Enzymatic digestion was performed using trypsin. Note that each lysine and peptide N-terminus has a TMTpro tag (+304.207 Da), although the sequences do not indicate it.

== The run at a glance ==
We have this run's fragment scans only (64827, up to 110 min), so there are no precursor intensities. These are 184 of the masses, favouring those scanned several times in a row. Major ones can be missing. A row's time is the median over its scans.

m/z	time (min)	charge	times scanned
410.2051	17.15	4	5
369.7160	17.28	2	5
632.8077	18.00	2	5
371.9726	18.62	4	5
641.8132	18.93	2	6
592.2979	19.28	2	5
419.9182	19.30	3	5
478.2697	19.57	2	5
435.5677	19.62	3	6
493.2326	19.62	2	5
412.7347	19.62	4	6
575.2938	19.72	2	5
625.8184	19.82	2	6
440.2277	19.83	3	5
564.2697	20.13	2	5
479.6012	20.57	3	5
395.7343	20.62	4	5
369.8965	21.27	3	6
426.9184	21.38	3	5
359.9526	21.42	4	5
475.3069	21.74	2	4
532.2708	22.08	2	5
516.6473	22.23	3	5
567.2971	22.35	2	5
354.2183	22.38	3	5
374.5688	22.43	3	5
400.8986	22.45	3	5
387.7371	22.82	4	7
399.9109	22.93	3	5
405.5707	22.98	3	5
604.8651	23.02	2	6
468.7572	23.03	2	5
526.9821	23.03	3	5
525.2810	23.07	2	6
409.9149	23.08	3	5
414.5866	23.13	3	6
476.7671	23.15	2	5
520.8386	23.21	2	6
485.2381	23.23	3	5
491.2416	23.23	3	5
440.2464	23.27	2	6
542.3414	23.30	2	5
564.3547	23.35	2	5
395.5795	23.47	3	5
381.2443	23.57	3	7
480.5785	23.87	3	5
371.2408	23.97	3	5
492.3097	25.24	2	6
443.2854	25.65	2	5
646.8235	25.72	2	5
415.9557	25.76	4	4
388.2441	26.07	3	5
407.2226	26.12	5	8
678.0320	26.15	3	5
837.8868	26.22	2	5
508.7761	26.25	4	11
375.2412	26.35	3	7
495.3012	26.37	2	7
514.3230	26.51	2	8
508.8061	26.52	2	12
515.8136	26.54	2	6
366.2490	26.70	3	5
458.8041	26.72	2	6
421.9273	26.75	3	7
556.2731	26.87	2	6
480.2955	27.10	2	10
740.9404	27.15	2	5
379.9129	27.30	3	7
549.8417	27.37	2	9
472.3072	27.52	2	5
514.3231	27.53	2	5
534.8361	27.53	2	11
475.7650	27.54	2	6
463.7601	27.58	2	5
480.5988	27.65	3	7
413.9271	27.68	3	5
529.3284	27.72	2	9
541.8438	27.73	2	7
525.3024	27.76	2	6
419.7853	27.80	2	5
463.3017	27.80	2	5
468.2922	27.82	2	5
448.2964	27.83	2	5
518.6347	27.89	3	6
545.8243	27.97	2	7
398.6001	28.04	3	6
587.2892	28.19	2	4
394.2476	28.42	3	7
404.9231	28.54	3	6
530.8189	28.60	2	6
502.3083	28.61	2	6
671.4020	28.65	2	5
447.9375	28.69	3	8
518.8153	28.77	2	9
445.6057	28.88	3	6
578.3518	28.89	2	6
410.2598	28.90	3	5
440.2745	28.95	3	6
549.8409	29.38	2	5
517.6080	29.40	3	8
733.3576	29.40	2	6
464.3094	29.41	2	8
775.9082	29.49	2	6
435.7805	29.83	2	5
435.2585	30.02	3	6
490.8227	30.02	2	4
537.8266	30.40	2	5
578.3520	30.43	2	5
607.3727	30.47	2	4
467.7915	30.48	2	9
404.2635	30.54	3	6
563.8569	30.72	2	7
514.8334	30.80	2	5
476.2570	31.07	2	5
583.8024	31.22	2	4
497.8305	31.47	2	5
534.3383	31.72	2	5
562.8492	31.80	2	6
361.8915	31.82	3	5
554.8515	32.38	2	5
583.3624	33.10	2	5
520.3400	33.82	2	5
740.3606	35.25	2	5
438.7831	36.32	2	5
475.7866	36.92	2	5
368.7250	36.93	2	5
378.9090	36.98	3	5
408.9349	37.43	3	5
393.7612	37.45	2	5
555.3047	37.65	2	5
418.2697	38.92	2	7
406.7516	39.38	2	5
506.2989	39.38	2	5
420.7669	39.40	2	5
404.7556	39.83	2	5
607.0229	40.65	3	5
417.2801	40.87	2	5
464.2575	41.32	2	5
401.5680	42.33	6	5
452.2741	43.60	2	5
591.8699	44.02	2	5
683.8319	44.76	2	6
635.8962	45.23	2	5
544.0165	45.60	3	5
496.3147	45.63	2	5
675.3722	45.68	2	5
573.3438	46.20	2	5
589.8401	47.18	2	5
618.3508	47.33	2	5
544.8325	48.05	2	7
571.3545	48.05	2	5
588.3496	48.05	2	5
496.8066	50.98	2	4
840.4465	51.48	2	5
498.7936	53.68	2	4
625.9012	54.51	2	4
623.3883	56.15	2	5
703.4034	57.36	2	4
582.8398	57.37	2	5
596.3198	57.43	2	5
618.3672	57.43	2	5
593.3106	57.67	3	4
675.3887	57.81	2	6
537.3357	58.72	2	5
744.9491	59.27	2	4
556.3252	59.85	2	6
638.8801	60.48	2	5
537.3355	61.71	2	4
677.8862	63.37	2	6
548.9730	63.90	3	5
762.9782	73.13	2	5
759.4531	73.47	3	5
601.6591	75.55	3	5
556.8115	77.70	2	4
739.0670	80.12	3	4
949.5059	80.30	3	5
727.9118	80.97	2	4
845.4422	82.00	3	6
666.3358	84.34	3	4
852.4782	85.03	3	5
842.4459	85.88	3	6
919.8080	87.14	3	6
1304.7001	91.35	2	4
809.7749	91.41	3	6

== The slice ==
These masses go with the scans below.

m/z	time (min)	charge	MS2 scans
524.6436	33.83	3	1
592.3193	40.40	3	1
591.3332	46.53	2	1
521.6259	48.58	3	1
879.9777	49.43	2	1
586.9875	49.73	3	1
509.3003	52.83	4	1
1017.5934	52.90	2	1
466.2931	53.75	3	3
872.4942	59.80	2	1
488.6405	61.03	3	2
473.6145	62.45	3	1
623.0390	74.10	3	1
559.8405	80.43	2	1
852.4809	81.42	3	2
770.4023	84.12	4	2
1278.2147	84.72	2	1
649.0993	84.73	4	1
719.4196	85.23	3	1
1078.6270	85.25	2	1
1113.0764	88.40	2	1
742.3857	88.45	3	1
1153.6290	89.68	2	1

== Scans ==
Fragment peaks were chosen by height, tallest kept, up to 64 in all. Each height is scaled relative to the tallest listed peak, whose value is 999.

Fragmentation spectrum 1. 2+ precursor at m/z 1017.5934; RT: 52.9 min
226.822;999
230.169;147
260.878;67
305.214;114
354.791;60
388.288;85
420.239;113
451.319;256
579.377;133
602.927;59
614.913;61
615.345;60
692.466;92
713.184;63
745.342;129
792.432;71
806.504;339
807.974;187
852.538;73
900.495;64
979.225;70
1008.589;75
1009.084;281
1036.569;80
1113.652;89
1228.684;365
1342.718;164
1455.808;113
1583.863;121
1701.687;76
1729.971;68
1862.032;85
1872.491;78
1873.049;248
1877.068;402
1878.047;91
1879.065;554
Annotation: 1228.684 b5; 806.504 y4; 1009.084 parent-NH3^2; 451.319 y1; 807.974 y8^2; 1342.718 b6; 579.377 y2; 1583.863 b8; 305.214 intact tag; 420.239 b1; 1455.808 b7; 692.466 y3; 1113.652 b4; 1008.589 parent-H2O^2; 852.538 b2; 792.432 b8^2
Best match: DKNFDNIQK
Match probability: 99%

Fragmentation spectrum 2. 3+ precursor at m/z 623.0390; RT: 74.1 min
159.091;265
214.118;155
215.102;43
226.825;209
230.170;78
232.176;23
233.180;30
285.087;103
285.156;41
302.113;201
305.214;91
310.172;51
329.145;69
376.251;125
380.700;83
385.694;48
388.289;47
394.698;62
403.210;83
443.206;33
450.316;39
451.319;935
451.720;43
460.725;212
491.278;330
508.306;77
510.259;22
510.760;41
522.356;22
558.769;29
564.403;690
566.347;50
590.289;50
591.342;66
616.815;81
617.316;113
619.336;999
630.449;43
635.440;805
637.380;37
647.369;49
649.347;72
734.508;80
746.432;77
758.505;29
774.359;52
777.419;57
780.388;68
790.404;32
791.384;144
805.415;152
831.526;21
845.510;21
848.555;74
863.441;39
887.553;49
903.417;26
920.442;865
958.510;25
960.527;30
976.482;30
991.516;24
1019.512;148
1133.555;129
Annotation: 619.336 y9^2; 451.319 y1; 305.214 intact tag; 566.347 y2; 887.553 b6; 630.449 b3; 637.380 y3; 758.505 b5
Best match: IVIAGEITEADK
Match probability: 95%
Probable second peptide in the scan: ADQWDVNVALK/3 at m/z 623.02, with 491.278 b2; 564.403 y2; 635.440 y3; 734.508 y4; 805.415 b4; 848.555 y5; 920.442 b5; 1019.512 b6; 1133.555 b7

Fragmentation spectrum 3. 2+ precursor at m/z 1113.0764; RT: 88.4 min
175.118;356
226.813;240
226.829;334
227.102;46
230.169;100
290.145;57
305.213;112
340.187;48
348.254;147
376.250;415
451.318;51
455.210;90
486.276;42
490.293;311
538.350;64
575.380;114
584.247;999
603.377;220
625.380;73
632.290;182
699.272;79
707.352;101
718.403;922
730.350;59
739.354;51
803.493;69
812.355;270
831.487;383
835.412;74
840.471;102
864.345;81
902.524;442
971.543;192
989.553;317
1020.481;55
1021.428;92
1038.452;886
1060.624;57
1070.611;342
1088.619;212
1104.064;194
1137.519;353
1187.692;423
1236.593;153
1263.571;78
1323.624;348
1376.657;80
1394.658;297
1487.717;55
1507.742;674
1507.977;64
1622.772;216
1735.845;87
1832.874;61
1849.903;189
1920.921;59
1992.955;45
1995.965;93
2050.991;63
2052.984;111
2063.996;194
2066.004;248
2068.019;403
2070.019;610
Annotation: 584.247 y4; 718.403 b4; 1038.452 y8; 1507.742 y13; 902.524 b6; 1187.692 b9; 376.250 b1; 831.487 b5; 175.118 y1; 1137.519 y9; 1323.624 y11; 1070.611 b8-H2O; 989.553 b7; 490.293 b2; 1394.658 y12; 812.355 y6; 603.377 b3; 1622.772 y14; 1088.619 b8; 1104.064 parent-H2O^2; 971.543 b7-H2O; 1849.903 y16; 1236.593 y10; 348.254 a1; 575.380 a3; 305.213 intact tag; 1021.428 y8-NH3; 455.210 PELD internal; 1735.845 y15; 1376.657 y12-H2O; 699.272 y5; 803.493 a5; 1832.874 y16-NH3; 1060.624 a8; 290.145 y2; 340.187 PEL internal; 227.102 PE internal
Best match: ANLDLASVVPELDMYDR
Match probability: 99%
Probable second peptide in the scan: DSAEQGQNEITM[+15.9949]LISSMNDISQSSK/3 at m/z 1113.22, with 451.318 y1; 538.350 y2; 625.380 y3; 707.352 b4; 835.412 b5; 840.471 y5; 1263.571 b9

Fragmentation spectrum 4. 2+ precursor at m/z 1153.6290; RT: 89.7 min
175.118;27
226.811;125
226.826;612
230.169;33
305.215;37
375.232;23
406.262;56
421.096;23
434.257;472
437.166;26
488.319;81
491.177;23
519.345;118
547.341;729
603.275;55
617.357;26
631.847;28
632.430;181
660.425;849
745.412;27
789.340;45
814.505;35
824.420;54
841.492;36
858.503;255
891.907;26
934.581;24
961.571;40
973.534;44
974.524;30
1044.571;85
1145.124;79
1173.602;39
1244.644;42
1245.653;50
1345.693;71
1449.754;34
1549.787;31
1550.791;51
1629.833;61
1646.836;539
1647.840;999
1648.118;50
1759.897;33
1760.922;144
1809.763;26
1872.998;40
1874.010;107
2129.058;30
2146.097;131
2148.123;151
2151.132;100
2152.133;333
Annotation: 1647.840 y15 M+1; 660.425 b3; 547.341 b2; 1646.836 y15; 434.257 b1; 858.503 y7; 632.430 a3; 519.345 a2; 1044.571 y9; 488.319 y4; 1145.124 parent-NH3^2; 1345.693 y12; 1629.833 y15-NH3; 406.262 a1; 603.275 PGFTAE internal; 1550.791 y14 M+1; 1245.653 y11 M+1; 973.534 y8; 1244.644 y11; 961.571 b6; 1872.998 y17; 1173.602 y10; 305.215 intact tag; 841.492 y7-NH3; 814.505 b5; 1759.897 y16; 1549.787 y14; 175.118 y1; 617.357 y5; 375.232 y3
Best match: ELLPGFTAEADQLELLSR
Match probability: 99%

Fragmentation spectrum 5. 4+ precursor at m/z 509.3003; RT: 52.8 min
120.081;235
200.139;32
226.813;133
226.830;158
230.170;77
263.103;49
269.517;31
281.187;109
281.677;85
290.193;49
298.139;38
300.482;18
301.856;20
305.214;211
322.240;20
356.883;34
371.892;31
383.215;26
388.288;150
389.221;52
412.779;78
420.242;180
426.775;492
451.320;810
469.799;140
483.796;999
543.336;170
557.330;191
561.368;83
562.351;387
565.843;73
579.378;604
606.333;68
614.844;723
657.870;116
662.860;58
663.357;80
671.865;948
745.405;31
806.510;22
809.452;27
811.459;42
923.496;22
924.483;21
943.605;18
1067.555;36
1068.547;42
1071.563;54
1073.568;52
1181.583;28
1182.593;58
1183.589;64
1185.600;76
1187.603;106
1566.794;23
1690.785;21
The same neutral mass as scan 1, in a different charge state and at about the same time. The peaks in common include that scan's b1, y1, y2 and y4.
Annotation: 483.796 b3^2; 671.865 b6^2; 451.320 y1; 614.844 b5^2; 579.378 y2; 426.775 b2^2; 562.351 y2-NH3; 120.081 F immonium; 305.214 intact tag; 557.330 b4^2; 420.242 b1; 281.677 y2-NH3^2; 561.368 y2-H2O; 663.357 b6-NH3^2; 606.333 b5-NH3^2; 662.860 b6-H2O^2; 290.193 y2^2; 263.103 FD internal; 809.452 KNFD internal; 806.510 y4
Best match: DKNFDNIQK
Match probability: 99%

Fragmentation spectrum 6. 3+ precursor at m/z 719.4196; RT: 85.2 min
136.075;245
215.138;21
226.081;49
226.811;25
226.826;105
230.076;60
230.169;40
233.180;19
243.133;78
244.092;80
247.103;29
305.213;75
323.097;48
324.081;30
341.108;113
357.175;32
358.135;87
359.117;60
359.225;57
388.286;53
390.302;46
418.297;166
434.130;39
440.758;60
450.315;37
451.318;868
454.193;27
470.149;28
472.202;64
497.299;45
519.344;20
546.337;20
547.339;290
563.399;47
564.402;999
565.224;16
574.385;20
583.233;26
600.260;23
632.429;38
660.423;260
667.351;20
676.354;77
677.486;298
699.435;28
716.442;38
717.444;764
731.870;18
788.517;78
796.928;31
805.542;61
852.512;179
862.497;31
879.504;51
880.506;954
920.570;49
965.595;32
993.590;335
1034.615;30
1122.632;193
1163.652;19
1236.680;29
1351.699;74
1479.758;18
Annotation: 564.402 y2; 880.506 b5; 451.318 y1; 717.444 b4; 993.590 b6; 677.486 y3; 547.339 b2; 660.423 b3; 136.075 Y immonium; 1122.632 b7; 852.512 a5; 418.297 b1; 341.108 END-H2O internal; 358.135 NDQ internal; 244.092 EN internal; 788.517 y4-NH3; 243.133 EI internal; 305.213 intact tag; 1351.699 b9; 472.202 LEND internal; 805.542 y4; 230.076 ND internal; 359.117 END internal; 920.570 y5; 226.081 EN-H2O internal; 390.302 a1; 632.429 a3; 357.175 LEN internal; 965.595 a6; 862.497 b5-H2O; 1034.615 y6; 1236.680 b8; 699.435 b4-H2O; 215.138 EI-CO internal; 519.344 a2; 1163.652 y7; 1479.758 b10
Best match: IEIGYLENDQLLK
Match probability: 99%

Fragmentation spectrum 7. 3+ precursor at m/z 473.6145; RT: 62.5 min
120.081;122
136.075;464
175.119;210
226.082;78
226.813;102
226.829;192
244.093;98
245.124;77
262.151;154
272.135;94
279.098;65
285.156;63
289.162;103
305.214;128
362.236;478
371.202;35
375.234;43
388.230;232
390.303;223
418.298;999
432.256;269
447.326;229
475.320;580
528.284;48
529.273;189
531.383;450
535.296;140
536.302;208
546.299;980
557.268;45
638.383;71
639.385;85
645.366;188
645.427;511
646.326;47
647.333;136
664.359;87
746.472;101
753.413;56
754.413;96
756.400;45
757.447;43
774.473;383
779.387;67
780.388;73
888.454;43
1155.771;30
Annotation: 418.298 b1; 546.299 y5; 645.427 b3; 531.383 b2; 774.473 b4; 432.256 y4; 390.303 a1; 175.119 y1; 529.273 y5-NH3; 645.366 y6; 262.151 y2; 305.214 intact tag; 746.472 a4; 244.093 NE internal; 226.082 NE-H2O internal; 245.124 y2-NH3; 285.156 NGI internal; 528.284 y5-H2O; 756.400 y7-H2O; 888.454 y8; 757.447 b4-NH3; 375.234 y3
Best match: IINEVNGISR
Match probability: 99%
Probable second peptide in the scan: GIYDQFVNR/3 at m/z 472.59, with 289.162 y2; 388.230 y3; 475.320 b2; 535.296 y4; 638.383 b3; 753.413 b4

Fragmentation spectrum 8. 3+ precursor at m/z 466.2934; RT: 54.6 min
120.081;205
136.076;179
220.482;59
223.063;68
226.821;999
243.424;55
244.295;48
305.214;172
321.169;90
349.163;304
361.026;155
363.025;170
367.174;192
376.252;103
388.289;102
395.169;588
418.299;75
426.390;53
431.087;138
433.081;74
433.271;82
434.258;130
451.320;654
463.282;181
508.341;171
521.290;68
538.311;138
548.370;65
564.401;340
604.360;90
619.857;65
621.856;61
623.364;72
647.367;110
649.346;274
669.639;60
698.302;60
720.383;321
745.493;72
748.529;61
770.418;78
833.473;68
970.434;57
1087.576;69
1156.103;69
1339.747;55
Annotation: 451.320 y1; 564.401 y2; 720.383 b4; 649.346 b3; 305.214 intact tag; 434.258 b1; 833.473 b5; 521.290 b2; 748.529 y4
Best match: ESQALLK
Match probability: 99%

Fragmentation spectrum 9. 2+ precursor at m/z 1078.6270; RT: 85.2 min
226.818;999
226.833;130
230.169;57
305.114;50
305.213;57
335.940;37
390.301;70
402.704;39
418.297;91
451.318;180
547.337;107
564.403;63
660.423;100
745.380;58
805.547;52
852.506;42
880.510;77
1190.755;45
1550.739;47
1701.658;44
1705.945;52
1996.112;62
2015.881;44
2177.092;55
Same neutral mass as scan 6, at another charge and at about the same time. The peaks in common include that scan's b1, b2, b3, b5, y1, y2 and y4.
Annotation: 451.318 y1; 547.337 b2; 660.423 b3; 418.297 b1; 880.510 b5; 390.301 a1; 564.403 y2; 305.213 intact tag; 805.547 y4; 1705.945 b12
Best match: IEIGYLENDQLLK
Match probability: 99%

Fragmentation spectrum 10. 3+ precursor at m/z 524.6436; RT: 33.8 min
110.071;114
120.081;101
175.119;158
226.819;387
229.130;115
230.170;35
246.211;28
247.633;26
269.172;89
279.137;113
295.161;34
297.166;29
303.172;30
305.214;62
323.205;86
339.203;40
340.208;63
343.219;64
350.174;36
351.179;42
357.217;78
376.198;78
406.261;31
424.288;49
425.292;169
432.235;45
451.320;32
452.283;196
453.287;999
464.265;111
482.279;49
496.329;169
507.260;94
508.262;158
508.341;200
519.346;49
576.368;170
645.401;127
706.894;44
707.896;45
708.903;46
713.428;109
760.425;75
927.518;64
Annotation: 508.341 y2; 576.368 b3; 645.401 y3; 110.071 H immonium; 464.265 b6^2; 713.428 b4; 323.205 y3^2; 357.217 b4^2; 760.425 y4; 927.518 b6; 305.214 intact tag; 519.346 b2; 451.320 y1; 406.261 b1
Best match: TIGHVDHGK
Match probability: 99%

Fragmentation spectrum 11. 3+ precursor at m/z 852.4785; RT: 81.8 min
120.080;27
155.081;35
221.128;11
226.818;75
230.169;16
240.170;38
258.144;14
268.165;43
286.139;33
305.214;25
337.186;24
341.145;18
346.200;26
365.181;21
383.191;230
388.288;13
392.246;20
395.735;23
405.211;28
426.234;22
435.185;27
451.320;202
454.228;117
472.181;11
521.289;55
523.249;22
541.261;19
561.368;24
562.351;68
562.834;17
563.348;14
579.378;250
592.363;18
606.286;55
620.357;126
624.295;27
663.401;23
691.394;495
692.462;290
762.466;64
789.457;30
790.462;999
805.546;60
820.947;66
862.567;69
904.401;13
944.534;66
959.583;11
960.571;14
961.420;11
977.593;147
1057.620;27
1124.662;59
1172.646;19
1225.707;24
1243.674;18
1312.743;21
Annotation: 790.462 b5; 691.394 b4; 692.462 y3; 579.378 y2; 383.191 PGID internal; 451.320 y1; 977.593 y6; 620.357 b3; 454.228 PGIDA internal; 862.567 y5; 562.351 y2-NH3; 944.534 b7; 762.466 a5; 805.546 y4; 1124.662 y7; 521.289 b2; 268.165 AVP internal; 155.081 PG internal; 286.139 GID internal; 1057.620 b8; 120.080 F immonium; 305.214 intact tag; 1225.707 y8; 561.368 y2-H2O; 663.401 a4; 1312.743 y9; 392.246 b1; 1172.646 b9; 541.261 PGIDAS internal; 592.363 a3; 1243.674 b10; 562.834 y7^2; 960.571 y6-NH3; 959.583 y6-H2O
Best match: SEVAVPGIDASTFDGIIQK
Match probability: 99%

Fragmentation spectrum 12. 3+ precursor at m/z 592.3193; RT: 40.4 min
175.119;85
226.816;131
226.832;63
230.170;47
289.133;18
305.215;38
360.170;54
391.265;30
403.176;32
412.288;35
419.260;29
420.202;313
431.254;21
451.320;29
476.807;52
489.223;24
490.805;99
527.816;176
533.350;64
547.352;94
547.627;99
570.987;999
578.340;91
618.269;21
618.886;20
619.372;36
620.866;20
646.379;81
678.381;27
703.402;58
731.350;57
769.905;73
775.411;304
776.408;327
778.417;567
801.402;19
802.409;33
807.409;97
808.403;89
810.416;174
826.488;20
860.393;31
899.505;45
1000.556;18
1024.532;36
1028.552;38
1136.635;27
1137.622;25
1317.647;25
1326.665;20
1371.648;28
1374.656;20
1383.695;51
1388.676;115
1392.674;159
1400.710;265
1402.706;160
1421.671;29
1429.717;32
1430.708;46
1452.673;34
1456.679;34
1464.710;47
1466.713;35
Annotation: 570.987 parent-CH4SO^3; 420.202 y3; 490.805 b3^2; 547.352 b4^2; 175.119 y1; 731.350 y6-CH4SO; 305.215 intact tag; 403.176 y3-NH3; 860.393 y7-CH4SO; 391.265 a1; 419.260 b1; 678.381 b6^2; 618.269 y5-CH4SO; 620.866 b5^2; 289.133 y2-NH3
Best match: NKELM[+15.9949]DNMR
Match probability: 90%

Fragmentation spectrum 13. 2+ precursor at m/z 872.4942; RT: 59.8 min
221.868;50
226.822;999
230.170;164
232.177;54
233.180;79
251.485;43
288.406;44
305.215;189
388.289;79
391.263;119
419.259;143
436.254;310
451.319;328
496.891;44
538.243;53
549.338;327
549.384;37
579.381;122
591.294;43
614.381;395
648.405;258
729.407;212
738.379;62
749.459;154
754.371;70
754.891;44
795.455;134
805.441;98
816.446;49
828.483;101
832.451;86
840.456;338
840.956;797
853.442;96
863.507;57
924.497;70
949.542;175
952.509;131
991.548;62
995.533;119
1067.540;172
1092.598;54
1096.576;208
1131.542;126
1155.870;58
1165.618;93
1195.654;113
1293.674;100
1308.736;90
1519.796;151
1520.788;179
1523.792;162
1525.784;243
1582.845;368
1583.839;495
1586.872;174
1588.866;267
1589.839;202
Annotation: 451.319 y1; 549.338 b2; 436.254 b1; 648.405 b3; 1096.576 y7; 305.215 intact tag; 949.542 b6; 749.459 b4; 795.455 y4; 579.381 y2; 995.533 y6; 1195.654 y8; 1293.674 b9; 1165.618 b8; 1308.736 y9; 924.497 y5
Best match: MLVTAESEQK
Match probability: 99%

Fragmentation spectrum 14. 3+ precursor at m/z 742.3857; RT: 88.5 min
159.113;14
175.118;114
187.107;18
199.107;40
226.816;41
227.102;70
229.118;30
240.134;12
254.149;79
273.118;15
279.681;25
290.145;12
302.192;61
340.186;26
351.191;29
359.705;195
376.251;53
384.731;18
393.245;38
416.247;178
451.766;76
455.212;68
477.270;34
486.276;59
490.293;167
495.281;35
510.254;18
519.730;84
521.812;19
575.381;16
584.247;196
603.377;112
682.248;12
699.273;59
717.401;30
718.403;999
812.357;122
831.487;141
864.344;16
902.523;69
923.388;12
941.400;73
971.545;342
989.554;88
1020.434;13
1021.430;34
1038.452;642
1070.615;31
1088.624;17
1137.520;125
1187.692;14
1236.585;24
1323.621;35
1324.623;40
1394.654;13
The same neutral mass as scan 3, at another charge and at about the same time. The peaks in common include scan 3's y4, y5, y6, y8, y9, y10, y11 and y12.
Annotation: 718.403 b4; 1038.452 y8; 971.545 b7-H2O; 584.247 y4; 490.293 b2; 831.487 b5; 1137.520 y9; 812.357 y6; 175.118 y1; 603.377 b3; 989.554 b7; 519.730 y8^2; 941.400 y7; 227.102 PE internal; 902.523 b6; 455.212 PELD internal; 699.273 y5; 376.251 b1; 199.107 PE-CO internal; 1324.623 y11 M+1; 1323.621 y11; 1021.430 y8-NH3; 1070.615 b8-H2O; 229.118 LD internal; 340.186 PEL internal; 1236.585 y10; 187.107 SV internal; 1088.624 b8; 575.381 a3; 273.118 y2-NH3; 1187.692 b9; 159.113 SV-CO internal; 1020.434 y8-H2O; 1394.654 y12; 923.388 y7-H2O; 682.248 y5-NH3; 290.145 y2
Best match: ANLDLASVVPELDMYDR
Match probability: 99%

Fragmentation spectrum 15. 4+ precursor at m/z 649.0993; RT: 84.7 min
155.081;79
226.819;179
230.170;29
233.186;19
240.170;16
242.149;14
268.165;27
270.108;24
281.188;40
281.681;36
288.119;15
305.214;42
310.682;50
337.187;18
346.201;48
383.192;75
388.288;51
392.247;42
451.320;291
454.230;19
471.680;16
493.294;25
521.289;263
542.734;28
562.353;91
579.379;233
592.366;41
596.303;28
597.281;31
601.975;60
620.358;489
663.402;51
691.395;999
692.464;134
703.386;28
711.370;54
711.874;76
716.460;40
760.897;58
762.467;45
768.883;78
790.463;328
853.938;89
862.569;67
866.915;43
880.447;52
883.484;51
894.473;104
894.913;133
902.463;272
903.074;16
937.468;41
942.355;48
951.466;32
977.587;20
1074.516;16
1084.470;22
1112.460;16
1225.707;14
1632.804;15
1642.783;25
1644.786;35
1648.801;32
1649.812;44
Compared with scan 11, the neutral mass is about 37.95 Da heavier. Shared peaks include that scan's b4, b5, y1, y2, y3, y5, y6 and y8.
Annotation: 691.395 b4; 620.358 b3; 790.463 b5; 451.320 y1; 902.463 y14^2; 521.289 b2; 579.379 y2; 692.464 y3; 562.353 y2-NH3; 853.938 y13^2; 155.081 PG internal; 768.883 y11^2; 862.569 y5; 663.402 a4; 762.467 a5; 305.214 intact tag; 392.247 b1; 592.366 a3; 281.681 y2-NH3^2; 268.165 AVP internal; 493.294 a2; 977.587 y6; 242.149 IQ internal; 1225.707 y8
Best match: SEVAVPGIDASTFDGIIQK, carrying a potassium ion in place of a proton (+37.956 Da) at an undetermined site
Match probability: 90%

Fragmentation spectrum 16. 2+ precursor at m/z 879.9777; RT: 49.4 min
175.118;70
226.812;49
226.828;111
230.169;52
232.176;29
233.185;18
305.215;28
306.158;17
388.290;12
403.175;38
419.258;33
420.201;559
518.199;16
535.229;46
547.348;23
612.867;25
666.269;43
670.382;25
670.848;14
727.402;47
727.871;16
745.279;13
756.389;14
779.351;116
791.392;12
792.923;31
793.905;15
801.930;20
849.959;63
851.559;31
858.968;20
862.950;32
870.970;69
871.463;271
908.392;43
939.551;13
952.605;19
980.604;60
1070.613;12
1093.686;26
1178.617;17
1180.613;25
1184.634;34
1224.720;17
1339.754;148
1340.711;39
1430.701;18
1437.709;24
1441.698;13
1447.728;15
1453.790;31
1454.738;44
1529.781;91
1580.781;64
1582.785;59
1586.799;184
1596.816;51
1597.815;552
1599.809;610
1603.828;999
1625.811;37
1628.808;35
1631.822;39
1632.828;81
Relative to scan 12, the neutral mass is about 16.00 Da lighter. Recurring here: that scan's b1, b4^2, y1 and y3. Shifted by that mass, divided by the ion's charge: scan 12's b5^2 to 612.867, b6^2 to 670.382.
Annotation: 420.201 y3; 871.463 parent-NH3^2; 1339.754 b6; 779.351 y6; 175.118 y1; 870.970 parent-H2O^2; 980.604 b3; 727.402 b7^2; 535.229 y4; 908.392 y7; 666.269 y5; 1340.711 y8; 403.175 y3-NH3; 419.258 b1; 792.923 b8^2; 851.559 b2; 1453.790 b7; 305.215 intact tag; 1093.686 b4; 670.382 b6^2; 612.867 b5^2; 547.348 b4^2; 952.605 a3; 306.158 y2; 1224.720 b5; 518.199 y4-NH3; 670.848 y8^2
Best match: NKELMDNMR
Match probability: 99%

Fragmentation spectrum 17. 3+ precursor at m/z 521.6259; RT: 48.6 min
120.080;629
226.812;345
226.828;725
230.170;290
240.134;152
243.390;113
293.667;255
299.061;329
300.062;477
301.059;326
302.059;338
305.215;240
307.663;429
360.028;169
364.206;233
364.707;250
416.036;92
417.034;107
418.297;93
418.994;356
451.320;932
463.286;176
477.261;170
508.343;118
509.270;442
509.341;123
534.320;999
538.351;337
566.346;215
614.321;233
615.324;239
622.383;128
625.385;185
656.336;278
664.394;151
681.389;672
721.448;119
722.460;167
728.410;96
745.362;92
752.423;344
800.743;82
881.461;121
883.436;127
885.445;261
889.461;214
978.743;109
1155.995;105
Annotation: 534.320 b3; 451.320 y1; 681.389 b4; 120.080 F immonium; 752.423 b5; 538.351 y2; 305.215 intact tag; 625.385 y3; 463.286 b2; 664.394 y4-H2O; 881.461 b6
Best match: ASAFAEGSSK
Match probability: 99%

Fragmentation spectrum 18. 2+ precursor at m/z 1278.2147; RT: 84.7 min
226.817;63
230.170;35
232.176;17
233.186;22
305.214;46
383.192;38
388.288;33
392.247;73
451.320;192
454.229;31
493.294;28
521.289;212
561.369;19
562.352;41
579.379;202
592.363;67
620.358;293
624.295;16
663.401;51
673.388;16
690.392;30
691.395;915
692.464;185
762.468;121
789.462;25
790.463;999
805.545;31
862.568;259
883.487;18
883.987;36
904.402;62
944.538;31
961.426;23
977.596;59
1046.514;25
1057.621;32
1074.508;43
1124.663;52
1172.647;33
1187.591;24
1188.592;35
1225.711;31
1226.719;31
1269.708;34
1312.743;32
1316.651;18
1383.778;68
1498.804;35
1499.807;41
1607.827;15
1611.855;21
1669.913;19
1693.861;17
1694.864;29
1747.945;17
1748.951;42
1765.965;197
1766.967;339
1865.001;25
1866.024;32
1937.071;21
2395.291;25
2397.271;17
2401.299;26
Same neutral mass as scan 11, in a different charge state, but 3 min later. The peaks in common include that scan's y2, y3, y4, y5, y6, y7, y8 and y9.
Annotation: 790.463 b5; 691.395 b4; 1766.967 y14 M+1; 620.358 b3; 862.568 y5; 521.289 b2; 579.379 y2; 1765.965 y14; 451.320 y1; 692.464 y3; 762.468 a5; 392.247 b1; 1383.778 y10; 592.363 a3; 977.596 y6; 1124.663 y7; 663.401 a4; 305.214 intact tag; 1748.951 y14-NH3; 562.352 y2-NH3; 1499.807 y11 M+1; 383.192 PGID internal; 883.987 y14^2 M+1; 1498.804 y11; 1269.708 parent-NH3^2; 1172.647 b9; 1312.743 y9; 1057.621 b8; 1226.719 y8 M+1; 454.229 PGIDA internal; 805.545 y4; 944.538 b7; 1225.711 y8; 1694.864 b14 M+1; 493.294 a2; 561.369 y2-H2O; 883.487 y14^2; 1747.945 y14-H2O; 1693.861 b14; 673.388 b4-H2O
Best match: SEVAVPGIDASTFDGIIQK
Match probability: 99%

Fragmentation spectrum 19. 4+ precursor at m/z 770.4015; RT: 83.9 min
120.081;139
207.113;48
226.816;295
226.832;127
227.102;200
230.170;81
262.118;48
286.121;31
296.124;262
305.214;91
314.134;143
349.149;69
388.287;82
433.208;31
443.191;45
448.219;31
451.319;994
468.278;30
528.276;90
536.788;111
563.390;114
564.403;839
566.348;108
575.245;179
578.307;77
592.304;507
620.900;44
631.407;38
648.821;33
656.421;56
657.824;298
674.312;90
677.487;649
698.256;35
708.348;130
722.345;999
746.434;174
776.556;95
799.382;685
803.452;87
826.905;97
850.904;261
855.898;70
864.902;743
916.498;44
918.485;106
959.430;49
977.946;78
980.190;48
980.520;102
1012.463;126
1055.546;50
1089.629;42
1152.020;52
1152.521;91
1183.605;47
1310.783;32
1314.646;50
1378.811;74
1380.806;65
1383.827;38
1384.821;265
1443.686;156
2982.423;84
Annotation: 722.345 b10^2; 451.319 y1; 564.403 y2; 864.902 b13^2; 799.382 b12^2; 677.487 y3; 592.304 b8^2; 657.824 b9^2; 296.124 PES-H2O internal; 227.102 EP internal; 575.245 PESFN internal; 746.434 b4; 1443.686 b10; 314.134 PES internal; 120.081 F immonium; 1012.463 b16-H2O^2; 918.485 b6; 776.556 y4; 1152.521 b18^2 M+1; 305.214 intact tag; 674.312 PESFNV internal; 528.276 b7^2; 803.452 b5; 977.946 b15^2; 855.898 b13-H2O^2; 349.149 SFN internal; 1152.020 b18^2; 1314.646 b9; 1055.546 b7; 262.118 FN internal; 1183.605 b8; 631.407 b3; 648.821 b9-H2O^2; 448.219 SFNV internal; 286.121 PGM internal
Best match: NIVDGN[+0.9840]HQMEPGMPESFNVLLK
Match probability: 99%

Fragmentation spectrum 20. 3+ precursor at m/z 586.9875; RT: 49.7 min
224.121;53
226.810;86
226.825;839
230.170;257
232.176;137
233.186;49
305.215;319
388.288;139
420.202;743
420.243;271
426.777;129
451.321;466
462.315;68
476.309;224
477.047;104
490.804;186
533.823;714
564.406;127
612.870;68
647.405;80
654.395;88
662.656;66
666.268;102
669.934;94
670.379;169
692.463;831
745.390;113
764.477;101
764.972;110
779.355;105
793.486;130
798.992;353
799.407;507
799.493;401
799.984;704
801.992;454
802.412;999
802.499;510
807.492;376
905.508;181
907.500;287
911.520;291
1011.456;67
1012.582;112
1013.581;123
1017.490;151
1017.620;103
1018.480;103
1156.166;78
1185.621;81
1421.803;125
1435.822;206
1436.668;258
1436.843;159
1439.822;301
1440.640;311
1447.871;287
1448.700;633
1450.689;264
Same neutral mass as scan 16, at another charge and at about the same time. Recurring here: scan 16's b5^2, b6^2, y3, y5 and y6.
Annotation: 420.202 y3; 305.215 intact tag; 490.804 b3^2; 670.379 b6^2; 779.355 y6; 666.268 y5; 612.870 b5^2
Best match: NKELMDNMR
Match probability: 90%

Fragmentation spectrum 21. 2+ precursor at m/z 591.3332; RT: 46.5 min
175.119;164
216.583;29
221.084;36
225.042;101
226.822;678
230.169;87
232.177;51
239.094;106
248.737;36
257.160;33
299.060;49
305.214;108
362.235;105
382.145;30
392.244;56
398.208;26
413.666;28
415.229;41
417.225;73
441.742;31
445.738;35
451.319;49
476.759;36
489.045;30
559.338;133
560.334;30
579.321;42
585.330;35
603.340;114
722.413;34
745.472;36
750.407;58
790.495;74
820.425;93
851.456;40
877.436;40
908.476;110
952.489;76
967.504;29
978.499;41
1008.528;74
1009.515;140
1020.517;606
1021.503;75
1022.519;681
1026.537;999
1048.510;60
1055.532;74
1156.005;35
Annotation: 175.119 y1; 603.340 b4; 908.476 b7; 305.214 intact tag; 362.235 b1; 820.425 y8; 750.407 b5; 579.321 y5; 415.229 y4-NH3; 851.456 b6; 585.330 b4-H2O; 722.413 a5; 257.160 y2-NH3
Best match: GPGSFTGVR
Match probability: 90%

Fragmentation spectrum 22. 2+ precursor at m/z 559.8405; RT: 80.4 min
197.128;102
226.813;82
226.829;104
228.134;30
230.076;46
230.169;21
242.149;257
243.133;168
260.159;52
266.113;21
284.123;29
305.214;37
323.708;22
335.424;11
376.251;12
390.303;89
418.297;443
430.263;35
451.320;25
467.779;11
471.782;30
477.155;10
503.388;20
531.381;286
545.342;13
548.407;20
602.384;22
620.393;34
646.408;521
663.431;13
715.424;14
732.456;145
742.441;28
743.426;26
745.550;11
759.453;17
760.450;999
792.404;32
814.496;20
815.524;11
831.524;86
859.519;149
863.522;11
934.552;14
Annotation: 760.450 b4; 646.408 b3; 418.297 b1; 531.381 b2; 242.149 y2-H2O; 243.133 y2-NH3; 859.519 b5; 732.456 a4; 390.303 a1; 831.524 a5; 260.159 y2; 230.076 DN internal; 305.214 intact tag; 228.134 VQ internal; 742.441 b4-H2O; 743.426 b4-NH3; 503.388 a2
Best match: LIDNVQI
Match probability: 95%

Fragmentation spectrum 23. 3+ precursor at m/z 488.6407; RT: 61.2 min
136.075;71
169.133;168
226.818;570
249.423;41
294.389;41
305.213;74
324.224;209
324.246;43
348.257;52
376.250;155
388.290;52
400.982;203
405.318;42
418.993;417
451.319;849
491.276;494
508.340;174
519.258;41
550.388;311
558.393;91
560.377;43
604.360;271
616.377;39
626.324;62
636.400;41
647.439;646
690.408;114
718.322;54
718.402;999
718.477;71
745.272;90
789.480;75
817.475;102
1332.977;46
Annotation: 718.402 b4; 451.319 y1; 647.439 y3; 491.276 b2; 550.388 y2; 604.360 b3; 324.224 y3^2; 376.250 b1; 690.408 a4; 817.475 b5; 789.480 a5; 305.213 intact tag; 348.257 a1
Best match: ADLNVPVK
Match probability: 99%

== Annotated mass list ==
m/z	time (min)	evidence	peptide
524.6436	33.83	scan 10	TIGHVDHGK
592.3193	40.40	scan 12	NKELM[+15.9949]DNMR
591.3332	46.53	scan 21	GPGSFTGVR
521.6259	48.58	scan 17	ASAFAEGSSK
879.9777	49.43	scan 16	NKELMDNMR
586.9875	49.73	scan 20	NKELMDNMR
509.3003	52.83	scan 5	DKNFDNIQK
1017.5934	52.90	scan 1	DKNFDNIQK
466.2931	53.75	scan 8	ESQALLK
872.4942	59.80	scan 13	MLVTAESEQK
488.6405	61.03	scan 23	ADLNVPVK
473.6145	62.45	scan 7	IINEVNGISR
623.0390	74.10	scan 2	IVIAGEITEADK
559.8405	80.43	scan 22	LIDNVQI
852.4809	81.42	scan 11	SEVAVPGIDASTFDGIIQK
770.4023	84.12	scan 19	NIVDGN[+0.9840]HQMEPGMPESFNVLLK
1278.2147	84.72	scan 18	SEVAVPGIDASTFDGIIQK
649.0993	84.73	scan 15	SEVAVPGIDASTFDGIIQK, carrying a potassium ion in place of a proton (+37.956 Da) at an undetermined site
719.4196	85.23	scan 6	IEIGYLENDQLLK
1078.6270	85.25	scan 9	IEIGYLENDQLLK
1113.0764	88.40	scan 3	ANLDLASVVPELDMYDR
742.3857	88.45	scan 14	ANLDLASVVPELDMYDR
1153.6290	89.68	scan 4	ELLPGFTAEADQLELLSR